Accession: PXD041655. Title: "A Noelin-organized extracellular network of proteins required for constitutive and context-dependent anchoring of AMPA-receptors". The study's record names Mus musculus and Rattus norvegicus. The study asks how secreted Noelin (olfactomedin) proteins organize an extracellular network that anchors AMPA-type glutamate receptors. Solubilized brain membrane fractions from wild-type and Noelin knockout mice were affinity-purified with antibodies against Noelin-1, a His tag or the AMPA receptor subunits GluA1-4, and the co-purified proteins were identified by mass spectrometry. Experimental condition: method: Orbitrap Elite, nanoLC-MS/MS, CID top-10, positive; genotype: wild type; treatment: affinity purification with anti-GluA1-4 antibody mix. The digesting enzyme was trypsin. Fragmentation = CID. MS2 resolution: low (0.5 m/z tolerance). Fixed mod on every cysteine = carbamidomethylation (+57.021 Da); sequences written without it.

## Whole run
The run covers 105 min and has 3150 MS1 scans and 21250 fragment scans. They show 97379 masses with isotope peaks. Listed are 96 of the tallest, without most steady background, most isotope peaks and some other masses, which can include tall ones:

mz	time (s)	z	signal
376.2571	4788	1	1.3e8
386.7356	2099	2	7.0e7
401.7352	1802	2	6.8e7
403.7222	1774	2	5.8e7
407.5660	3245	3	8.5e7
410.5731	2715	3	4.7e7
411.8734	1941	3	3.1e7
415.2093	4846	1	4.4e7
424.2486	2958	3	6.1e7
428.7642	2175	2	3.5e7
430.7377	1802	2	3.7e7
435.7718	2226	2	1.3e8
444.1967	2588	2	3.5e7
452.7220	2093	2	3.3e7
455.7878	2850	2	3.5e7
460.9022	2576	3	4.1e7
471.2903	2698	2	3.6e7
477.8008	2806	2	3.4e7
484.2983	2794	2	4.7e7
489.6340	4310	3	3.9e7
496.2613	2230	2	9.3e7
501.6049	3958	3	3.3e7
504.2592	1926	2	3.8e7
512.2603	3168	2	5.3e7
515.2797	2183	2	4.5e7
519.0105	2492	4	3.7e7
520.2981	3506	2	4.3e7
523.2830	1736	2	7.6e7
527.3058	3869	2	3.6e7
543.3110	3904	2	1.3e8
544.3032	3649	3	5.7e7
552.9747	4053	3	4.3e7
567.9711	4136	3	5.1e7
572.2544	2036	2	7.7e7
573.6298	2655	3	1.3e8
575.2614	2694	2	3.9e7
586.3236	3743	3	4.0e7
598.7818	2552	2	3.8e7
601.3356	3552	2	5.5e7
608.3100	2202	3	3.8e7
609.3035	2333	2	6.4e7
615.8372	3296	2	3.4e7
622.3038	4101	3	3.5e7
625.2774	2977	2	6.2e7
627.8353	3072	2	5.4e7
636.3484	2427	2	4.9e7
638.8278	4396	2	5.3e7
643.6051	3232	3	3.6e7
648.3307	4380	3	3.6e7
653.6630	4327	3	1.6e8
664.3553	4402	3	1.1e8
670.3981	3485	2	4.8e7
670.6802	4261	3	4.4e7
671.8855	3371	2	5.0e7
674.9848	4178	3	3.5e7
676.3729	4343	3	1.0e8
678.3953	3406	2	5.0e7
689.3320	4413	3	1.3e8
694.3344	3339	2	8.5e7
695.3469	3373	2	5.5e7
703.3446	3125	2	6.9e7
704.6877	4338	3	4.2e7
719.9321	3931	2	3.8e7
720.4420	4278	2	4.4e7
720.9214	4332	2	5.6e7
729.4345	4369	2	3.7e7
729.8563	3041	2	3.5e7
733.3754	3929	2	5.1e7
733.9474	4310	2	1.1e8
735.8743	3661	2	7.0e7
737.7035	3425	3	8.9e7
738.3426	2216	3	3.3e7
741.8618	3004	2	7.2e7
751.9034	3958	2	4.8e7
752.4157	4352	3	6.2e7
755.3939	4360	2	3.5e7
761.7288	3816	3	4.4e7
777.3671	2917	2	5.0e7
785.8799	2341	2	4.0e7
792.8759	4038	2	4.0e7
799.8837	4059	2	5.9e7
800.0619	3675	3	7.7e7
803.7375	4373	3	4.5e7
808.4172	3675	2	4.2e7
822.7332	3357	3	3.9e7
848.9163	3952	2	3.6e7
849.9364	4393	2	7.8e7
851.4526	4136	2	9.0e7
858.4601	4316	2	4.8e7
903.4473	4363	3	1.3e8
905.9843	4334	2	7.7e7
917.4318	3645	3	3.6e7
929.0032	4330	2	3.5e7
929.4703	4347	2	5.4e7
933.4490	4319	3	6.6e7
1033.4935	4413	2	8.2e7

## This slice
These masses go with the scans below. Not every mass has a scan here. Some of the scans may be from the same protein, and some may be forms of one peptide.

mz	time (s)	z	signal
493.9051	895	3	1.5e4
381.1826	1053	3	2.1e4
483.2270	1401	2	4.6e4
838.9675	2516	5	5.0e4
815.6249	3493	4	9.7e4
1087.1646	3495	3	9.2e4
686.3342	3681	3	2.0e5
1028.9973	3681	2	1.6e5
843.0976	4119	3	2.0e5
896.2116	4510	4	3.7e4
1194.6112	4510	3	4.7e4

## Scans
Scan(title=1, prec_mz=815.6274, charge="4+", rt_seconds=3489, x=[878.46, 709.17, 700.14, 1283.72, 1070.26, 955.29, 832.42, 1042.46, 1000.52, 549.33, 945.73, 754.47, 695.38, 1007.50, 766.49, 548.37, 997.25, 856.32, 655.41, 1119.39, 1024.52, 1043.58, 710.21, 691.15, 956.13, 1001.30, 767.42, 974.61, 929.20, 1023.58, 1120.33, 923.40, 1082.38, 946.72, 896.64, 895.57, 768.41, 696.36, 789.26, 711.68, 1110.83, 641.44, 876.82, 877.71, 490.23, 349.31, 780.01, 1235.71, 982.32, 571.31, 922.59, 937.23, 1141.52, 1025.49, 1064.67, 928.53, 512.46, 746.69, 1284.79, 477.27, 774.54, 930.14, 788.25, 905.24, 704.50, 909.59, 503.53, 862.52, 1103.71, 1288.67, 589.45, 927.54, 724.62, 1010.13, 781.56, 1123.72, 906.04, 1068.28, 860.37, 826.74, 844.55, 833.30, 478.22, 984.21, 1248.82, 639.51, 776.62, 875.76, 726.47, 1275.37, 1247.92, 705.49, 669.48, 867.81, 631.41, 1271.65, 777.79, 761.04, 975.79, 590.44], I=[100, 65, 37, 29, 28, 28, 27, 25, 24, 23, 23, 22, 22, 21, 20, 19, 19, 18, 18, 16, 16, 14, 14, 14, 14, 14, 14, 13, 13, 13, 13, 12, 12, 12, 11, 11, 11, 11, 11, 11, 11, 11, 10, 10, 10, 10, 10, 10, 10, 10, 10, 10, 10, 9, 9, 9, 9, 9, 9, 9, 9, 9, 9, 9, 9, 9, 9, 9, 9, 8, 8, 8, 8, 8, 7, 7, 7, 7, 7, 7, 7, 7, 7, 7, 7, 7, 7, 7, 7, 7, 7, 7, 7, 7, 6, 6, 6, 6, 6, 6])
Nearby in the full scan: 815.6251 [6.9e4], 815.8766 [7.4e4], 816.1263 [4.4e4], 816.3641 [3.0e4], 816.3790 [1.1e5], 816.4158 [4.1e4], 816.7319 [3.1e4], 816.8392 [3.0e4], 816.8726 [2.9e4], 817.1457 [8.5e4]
Putative IDs:
#1 SASACPTPTHTPQDSLTGVGGDVQEAFAQSSR | 0.90
Protein: Dystrobrevin alpha (Dtna, Q9D2N4)
Identified fragments: 349.31 is y3; 477.27 is y4 or b5; 548.37 is y5; 695.38 is y6; 696.36 is y6 isotope; 754.47 is b8-H2O or y15^2+; 766.49 is y7; 826.74 is b16^2+; 878.46 is y8-NH3; 895.57 is y8; 905.24 is y18^2+; 955.29 is b19^2+; 1023.58 is y9; 1119.39 is b23^2+; 1247.92 is b25^2+

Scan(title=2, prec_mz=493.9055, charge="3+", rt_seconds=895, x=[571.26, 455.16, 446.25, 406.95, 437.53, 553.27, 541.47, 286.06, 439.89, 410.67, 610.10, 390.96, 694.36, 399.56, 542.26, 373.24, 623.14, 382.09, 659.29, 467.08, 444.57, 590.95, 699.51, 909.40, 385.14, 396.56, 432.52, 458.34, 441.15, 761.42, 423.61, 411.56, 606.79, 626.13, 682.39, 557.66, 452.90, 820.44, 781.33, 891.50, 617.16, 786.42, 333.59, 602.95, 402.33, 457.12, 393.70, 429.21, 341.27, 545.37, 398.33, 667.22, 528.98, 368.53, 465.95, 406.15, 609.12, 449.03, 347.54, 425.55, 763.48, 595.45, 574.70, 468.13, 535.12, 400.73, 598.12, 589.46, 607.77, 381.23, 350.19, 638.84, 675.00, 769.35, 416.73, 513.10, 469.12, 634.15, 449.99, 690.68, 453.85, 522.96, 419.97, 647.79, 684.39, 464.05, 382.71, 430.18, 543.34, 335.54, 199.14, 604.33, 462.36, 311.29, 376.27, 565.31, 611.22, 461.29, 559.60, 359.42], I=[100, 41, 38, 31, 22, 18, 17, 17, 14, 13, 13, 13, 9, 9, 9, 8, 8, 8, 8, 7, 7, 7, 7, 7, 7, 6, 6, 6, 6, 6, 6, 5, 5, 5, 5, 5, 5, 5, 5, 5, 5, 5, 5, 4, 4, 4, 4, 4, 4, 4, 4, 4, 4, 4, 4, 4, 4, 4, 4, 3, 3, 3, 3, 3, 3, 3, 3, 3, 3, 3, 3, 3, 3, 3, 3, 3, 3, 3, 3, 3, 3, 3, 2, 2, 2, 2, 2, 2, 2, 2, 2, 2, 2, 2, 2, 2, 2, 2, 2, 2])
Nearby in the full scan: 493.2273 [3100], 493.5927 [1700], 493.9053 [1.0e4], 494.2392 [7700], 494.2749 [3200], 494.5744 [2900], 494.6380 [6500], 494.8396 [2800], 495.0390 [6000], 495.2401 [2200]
Putative IDs:
#1 VEHEQASQPTPEK | 0.99
Protein: Dystrobrevin alpha (Dtna, Q9D2N4)
Identified fragments: 286.06 is y5^2+; 373.24 is y3; 390.96 is b7^2+; 446.25 is b8-H2O^2+; 455.16 is b8^2+; 553.27 is y5-H2O; 571.26 is y5; 694.36 is b6; 781.33 is b7; 786.42 is y7; 909.40 is b8

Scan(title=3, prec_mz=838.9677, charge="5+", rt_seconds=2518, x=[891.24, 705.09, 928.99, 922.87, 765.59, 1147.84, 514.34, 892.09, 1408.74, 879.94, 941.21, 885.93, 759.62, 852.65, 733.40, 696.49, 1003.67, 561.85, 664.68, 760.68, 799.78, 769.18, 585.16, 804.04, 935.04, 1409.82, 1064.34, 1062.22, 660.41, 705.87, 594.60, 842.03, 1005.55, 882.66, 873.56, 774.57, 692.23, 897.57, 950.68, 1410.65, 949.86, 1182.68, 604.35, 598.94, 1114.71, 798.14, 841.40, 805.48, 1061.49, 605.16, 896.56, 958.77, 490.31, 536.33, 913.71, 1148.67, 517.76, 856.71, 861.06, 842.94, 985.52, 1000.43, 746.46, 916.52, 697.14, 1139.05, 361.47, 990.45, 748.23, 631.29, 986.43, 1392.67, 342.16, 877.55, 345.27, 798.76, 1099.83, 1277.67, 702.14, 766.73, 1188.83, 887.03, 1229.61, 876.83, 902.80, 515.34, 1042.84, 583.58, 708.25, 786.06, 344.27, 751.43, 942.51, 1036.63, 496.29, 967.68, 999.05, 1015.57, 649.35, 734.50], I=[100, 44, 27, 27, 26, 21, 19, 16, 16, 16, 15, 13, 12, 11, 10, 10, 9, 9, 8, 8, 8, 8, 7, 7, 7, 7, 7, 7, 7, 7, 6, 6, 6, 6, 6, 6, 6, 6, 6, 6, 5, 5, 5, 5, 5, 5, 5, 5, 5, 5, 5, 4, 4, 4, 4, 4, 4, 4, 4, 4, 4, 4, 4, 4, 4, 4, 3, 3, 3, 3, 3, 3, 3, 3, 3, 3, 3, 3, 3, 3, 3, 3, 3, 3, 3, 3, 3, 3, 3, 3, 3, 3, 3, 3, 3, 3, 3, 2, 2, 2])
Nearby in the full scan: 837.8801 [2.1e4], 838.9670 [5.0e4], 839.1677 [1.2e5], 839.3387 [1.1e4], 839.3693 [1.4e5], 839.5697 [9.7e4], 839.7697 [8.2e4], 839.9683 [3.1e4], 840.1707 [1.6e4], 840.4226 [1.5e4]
Putative IDs:
#1 KPGYIHGGAASTTHGDMVPEDGDPYTQPEDGNYENESVR | 0.90
Protein: Dystrobrevin alpha (Dtna, Q9D2N4)
Identified fragments: 490.31 is y4; 604.35 is y5; 696.49 is b6; 705.09 is y12^2+; 733.40 is y6; 734.50 is y6 isotope; 765.59 is b23^3+; 885.93 is b26^3+; 891.24 is b18^2+; 896.56 is y7; 1147.84 is b23^2+; 1182.68 is y10; 1408.74 is y12; 1409.82 is y12 isotope

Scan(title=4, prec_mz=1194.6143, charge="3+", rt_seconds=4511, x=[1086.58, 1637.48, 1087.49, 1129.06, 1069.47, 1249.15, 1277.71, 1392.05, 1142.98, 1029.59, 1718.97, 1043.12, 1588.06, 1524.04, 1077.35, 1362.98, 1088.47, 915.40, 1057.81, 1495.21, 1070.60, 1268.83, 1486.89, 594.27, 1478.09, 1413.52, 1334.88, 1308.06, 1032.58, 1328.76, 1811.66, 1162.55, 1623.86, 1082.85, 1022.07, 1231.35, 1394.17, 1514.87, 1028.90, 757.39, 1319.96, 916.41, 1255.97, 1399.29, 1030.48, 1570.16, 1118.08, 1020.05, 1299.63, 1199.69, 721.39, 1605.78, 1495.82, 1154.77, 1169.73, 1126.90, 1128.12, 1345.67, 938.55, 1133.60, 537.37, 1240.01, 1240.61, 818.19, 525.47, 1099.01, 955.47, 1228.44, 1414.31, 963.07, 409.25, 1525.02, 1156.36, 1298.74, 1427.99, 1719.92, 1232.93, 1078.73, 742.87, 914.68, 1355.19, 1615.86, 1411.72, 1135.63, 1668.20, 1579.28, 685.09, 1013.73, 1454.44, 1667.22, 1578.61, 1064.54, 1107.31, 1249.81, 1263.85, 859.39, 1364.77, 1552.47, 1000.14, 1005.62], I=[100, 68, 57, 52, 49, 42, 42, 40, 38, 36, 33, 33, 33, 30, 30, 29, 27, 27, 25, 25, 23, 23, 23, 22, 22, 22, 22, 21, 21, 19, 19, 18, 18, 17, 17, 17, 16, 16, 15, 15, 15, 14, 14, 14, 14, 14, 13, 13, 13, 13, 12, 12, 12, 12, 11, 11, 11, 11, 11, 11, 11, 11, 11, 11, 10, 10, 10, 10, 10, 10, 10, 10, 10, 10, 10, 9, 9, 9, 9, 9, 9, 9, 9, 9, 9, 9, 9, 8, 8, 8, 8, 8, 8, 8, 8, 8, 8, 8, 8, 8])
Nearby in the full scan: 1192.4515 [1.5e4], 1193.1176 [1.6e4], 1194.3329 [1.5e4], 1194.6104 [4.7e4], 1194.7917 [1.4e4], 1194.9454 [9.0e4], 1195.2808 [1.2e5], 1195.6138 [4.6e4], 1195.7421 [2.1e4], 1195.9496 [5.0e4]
Putative IDs:
#1 SLDEIDLSALRDPAGIFELVELVGNGTYGQVYK | 0.98
Protein: Traf2 and NCK-interacting protein kinase (Tnik, P83510)
Identified fragments: 409.25 is y3; 537.37 is y4; 594.27 is y5; 757.39 is y6; 915.40 is y8; 916.41 is y8 isotope; 1028.90 is b19^2+; 1029.59 is y9; 1030.48 is y9 isotope; 1086.58 is y10; 1087.49 is y10 isotope; 1142.98 is b21^2+; 1249.15 is b23^2+; 1298.74 is y12; 1319.96 is y24^2+; 1328.76 is b12; 1355.19 is y25^2+; 1362.98 is b26^2+; 1413.52 is b27^2+; 1495.21 is b28^2+

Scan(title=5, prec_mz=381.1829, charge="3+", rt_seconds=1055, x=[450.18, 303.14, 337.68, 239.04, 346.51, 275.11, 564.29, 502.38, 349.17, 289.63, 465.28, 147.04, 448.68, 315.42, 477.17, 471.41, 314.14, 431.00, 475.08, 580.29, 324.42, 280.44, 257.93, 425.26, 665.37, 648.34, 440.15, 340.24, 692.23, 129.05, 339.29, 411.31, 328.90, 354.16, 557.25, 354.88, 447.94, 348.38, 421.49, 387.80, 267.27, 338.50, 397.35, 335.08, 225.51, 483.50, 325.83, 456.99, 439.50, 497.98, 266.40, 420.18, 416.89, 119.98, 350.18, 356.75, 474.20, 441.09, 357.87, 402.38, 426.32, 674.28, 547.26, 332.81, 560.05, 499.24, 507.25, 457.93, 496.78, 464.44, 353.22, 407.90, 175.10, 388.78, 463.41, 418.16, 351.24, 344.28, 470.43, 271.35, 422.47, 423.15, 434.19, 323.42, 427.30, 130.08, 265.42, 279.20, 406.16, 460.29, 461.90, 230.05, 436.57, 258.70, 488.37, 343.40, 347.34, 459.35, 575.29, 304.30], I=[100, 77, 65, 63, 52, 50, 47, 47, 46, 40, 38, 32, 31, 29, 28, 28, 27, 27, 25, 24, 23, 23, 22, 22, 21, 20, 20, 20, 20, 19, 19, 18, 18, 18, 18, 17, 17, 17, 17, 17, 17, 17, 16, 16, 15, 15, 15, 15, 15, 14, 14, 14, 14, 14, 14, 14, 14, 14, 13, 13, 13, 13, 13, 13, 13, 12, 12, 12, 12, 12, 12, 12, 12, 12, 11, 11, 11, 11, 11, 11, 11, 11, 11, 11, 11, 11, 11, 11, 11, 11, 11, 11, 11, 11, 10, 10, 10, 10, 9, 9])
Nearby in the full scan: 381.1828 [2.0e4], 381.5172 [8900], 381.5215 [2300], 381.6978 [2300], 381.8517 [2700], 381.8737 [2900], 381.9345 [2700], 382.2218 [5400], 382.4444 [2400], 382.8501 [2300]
Putative IDs:
#1 HHSDTNFGVK | 0.99
Protein: NHS-like protein 2 (Nhsl2, B1AXH1)
Identified fragments: 119.98 is Imm-F; 147.04 is y1; 239.04 is b4^2+; 275.11 is b2; 289.63 is b5^2+; 303.14 is y3; 337.68 is b6-H2O^2+; 346.51 is b6^2+; 420.18 is b7^2+; 434.19 is y8^2+; 448.68 is b8^2+; 450.18 is y4; 477.17 is b4; 564.29 is y5; 665.37 is y6; 692.23 is b6

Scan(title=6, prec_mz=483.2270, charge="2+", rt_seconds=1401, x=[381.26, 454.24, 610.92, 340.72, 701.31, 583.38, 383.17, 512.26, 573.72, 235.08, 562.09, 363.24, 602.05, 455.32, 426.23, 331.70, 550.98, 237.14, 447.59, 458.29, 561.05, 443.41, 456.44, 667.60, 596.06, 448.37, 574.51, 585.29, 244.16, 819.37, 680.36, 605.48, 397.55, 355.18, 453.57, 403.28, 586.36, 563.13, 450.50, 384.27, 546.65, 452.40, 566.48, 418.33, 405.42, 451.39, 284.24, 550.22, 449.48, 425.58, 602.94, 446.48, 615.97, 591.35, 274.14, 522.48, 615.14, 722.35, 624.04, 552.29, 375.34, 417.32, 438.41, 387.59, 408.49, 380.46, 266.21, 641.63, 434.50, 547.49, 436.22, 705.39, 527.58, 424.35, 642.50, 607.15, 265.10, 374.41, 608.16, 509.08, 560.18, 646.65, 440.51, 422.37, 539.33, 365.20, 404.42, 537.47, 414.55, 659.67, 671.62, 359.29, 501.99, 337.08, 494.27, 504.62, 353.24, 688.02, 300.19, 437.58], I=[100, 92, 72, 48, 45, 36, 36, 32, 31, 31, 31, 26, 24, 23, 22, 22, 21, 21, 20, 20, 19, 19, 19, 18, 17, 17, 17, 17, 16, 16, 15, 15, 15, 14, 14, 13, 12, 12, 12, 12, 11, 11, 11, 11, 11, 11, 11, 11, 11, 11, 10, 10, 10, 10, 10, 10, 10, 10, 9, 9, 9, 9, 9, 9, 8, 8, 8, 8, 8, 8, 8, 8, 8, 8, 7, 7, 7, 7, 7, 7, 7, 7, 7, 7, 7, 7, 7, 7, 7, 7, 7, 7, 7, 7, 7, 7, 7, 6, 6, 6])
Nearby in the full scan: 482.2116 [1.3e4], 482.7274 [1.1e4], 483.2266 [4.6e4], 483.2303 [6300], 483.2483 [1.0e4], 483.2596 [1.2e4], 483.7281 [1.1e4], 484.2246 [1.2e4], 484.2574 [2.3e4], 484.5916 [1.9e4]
Putative IDs:
#1 [Gln->pyro-Glu]-QSSPAMPHK | 0.99
Protein: Traf2 and NCK-interacting protein kinase (Tnik, P83510)
Identified fragments: 266.21 is y2-H2O; 284.24 is y2; 340.72 is y6^2+; 363.24 is y3-H2O; 365.20 is b4-H2O; 381.26 is y3; 383.17 is b4; 384.27 is b4 isotope; 436.22 is b5-H2O; 454.24 is b5; 455.32 is b5 isotope; 494.27 is y4-H2O; 512.26 is y4; 583.38 is y5; 585.29 is b6; 680.36 is y6; 819.37 is b8

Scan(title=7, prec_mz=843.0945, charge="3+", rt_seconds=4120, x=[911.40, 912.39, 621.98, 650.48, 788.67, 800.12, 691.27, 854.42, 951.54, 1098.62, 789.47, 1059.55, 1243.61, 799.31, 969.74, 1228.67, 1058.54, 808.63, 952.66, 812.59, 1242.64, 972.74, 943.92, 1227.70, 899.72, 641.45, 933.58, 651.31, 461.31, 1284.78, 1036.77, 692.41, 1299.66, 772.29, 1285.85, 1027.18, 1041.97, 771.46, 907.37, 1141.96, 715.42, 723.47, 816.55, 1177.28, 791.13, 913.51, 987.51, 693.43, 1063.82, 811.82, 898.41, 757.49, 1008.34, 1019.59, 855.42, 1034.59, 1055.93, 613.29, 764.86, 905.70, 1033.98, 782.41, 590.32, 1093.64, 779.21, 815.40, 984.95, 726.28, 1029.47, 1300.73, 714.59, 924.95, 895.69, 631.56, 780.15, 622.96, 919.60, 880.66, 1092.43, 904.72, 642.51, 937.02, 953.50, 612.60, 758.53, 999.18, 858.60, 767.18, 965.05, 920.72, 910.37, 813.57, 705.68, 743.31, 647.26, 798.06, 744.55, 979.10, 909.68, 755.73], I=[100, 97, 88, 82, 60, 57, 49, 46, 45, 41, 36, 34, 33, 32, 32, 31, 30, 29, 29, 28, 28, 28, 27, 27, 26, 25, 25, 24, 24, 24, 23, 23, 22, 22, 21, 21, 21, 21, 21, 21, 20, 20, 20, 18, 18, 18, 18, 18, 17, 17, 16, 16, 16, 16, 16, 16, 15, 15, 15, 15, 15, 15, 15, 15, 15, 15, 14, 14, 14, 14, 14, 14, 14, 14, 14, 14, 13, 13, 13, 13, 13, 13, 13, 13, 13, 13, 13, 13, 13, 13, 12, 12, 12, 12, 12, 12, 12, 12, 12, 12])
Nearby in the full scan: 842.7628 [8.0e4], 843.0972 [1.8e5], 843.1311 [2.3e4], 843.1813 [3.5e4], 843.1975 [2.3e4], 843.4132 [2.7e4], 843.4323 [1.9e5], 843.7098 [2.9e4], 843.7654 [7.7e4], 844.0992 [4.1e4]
Putative IDs:
#1 EVLKLPTAVFEGPSFGYTEQSAR at M+1 | 0.35
#2 another sequence or form | 0.65
Protein: Dystrobrevin alpha (Dtna, Q9D2N4), if the peptide is right
Identified fragments: 461.31 is y4; 590.32 is y5; 621.98 is y11^2+; 650.48 is y12^2+; 691.27 is y6; 692.41 is y6 isotope; 788.67 is y14^2+; 808.63 is b15^2+; 854.42 is y7; 855.42 is y7 isotope; 911.40 is y8; 933.58 is b9-H2O; 951.54 is b9; 952.66 is b9 isotope; 972.74 is y18^2+; 1058.54 is y9; 1098.62 is b10; 1227.70 is b11; 1242.64 is y11; 1284.78 is b12; 1285.85 is b12 isotope; 1299.66 is y12; 1300.73 is y12 isotope

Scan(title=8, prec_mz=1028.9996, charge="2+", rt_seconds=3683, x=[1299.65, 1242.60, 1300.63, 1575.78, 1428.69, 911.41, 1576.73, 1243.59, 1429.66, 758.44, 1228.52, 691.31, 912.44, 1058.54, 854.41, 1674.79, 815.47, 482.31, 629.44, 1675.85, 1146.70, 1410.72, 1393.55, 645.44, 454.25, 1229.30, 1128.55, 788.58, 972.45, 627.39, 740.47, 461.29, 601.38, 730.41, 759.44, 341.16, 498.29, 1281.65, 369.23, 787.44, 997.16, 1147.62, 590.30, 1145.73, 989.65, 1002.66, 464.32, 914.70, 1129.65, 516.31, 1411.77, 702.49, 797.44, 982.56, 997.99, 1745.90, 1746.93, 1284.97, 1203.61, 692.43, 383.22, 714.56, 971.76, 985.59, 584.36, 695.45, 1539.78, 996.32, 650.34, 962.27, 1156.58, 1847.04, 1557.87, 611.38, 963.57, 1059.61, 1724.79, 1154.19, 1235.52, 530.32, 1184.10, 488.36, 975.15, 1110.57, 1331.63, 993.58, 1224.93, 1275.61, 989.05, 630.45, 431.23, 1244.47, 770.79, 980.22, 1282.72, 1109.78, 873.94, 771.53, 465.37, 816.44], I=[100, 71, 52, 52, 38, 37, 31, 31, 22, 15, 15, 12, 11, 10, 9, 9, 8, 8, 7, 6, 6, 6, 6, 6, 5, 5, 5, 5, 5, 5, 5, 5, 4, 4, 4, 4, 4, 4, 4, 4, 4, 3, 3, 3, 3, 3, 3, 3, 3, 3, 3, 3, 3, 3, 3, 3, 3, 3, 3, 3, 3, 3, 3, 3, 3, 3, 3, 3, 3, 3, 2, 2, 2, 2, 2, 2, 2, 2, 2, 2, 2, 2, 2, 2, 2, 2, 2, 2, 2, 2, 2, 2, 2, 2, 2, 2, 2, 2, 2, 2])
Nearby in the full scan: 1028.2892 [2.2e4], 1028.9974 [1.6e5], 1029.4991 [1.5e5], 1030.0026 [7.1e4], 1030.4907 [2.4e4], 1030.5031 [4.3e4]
Putative IDs:
#1 LPTAVFEGPSFGYTEQSAR | 0.99
Protein: Dystrobrevin alpha (Dtna, Q9D2N4)
Identified fragments: 383.22 is b4; 454.25 is a5; 461.29 is y4; 464.32 is b5-H2O; 482.31 is b5; 590.30 is y5; 601.38 is a6; 611.38 is b6-H2O; 629.44 is b6; 630.45 is b6 isotope; 650.34 is y12^2+; 691.31 is y6; 692.43 is y6 isotope; 730.41 is a7; 740.47 is b7-H2O; 758.44 is b7; 759.44 is b7 isotope; 787.44 is a8; 797.44 is b8-H2O; 815.47 is b8; 816.44 is b8 isotope; 854.41 is y7; 911.41 is y8; 972.45 is y18^2+; 1058.54 is y9; 1059.61 is y9 isotope; 1146.70 is b11; 1147.62 is b11 isotope; 1203.61 is b12; 1242.60 is y11; 1243.59 is y11 isotope; 1281.65 is y12-H2O; 1299.65 is y12; 1300.63 is y12 isotope; 1410.72 is y13-H2O; 1411.77 is y13-H2O isotope; 1428.69 is y13; 1429.66 is y13 isotope; 1575.78 is y14; 1576.73 is y14 isotope; 1674.79 is y15; 1675.85 is y15 isotope; 1724.79 is b16; 1745.90 is y16; 1746.93 is y16 isotope

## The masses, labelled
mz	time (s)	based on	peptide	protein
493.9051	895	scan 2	VEHEQASQPTPEK	Dtna
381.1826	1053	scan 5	HHSDTNFGVK	Nhsl2
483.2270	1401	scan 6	[Gln->pyro-Glu]-QSSPAMPHK	Tnik
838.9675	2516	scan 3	KPGYIHGGAASTTHGDMVPEDGDPYTQPEDGNYENESVR	Dtna
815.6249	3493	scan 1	SASACPTPTHTPQDSLTGVGGDVQEAFAQSSR	Dtna
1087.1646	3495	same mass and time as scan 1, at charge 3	SASACPTPTHTPQDSLTGVGGDVQEAFAQSSR	Dtna
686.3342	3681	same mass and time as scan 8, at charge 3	LPTAVFEGPSFGYTEQSAR	Dtna
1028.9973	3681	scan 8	LPTAVFEGPSFGYTEQSAR	Dtna
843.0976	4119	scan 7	EVLKLPTAVFEGPSFGYTEQSAR at M+1 (only a guess)	Dtna, if the peptide is right
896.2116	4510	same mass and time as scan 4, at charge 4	SLDEIDLSALRDPAGIFELVELVGNGTYGQVYK	Tnik
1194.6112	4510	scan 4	SLDEIDLSALRDPAGIFELVELVGNGTYGQVYK	Tnik

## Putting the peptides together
- Scans 1, 2, 3 and 8: 4 peptides of Dystrobrevin alpha (Dtna, Q9D2N4). These scans cover residues 177-195, 492-504, 583-614 and 681-719 of its 746 residues. Scan 7 may belong here too.
- Scans 4 and 6: 2 peptides of Traf2 and NCK-interacting protein kinase (Tnik, P83510). These scans cover residues 9-41 and 517-525 of its 1323 residues.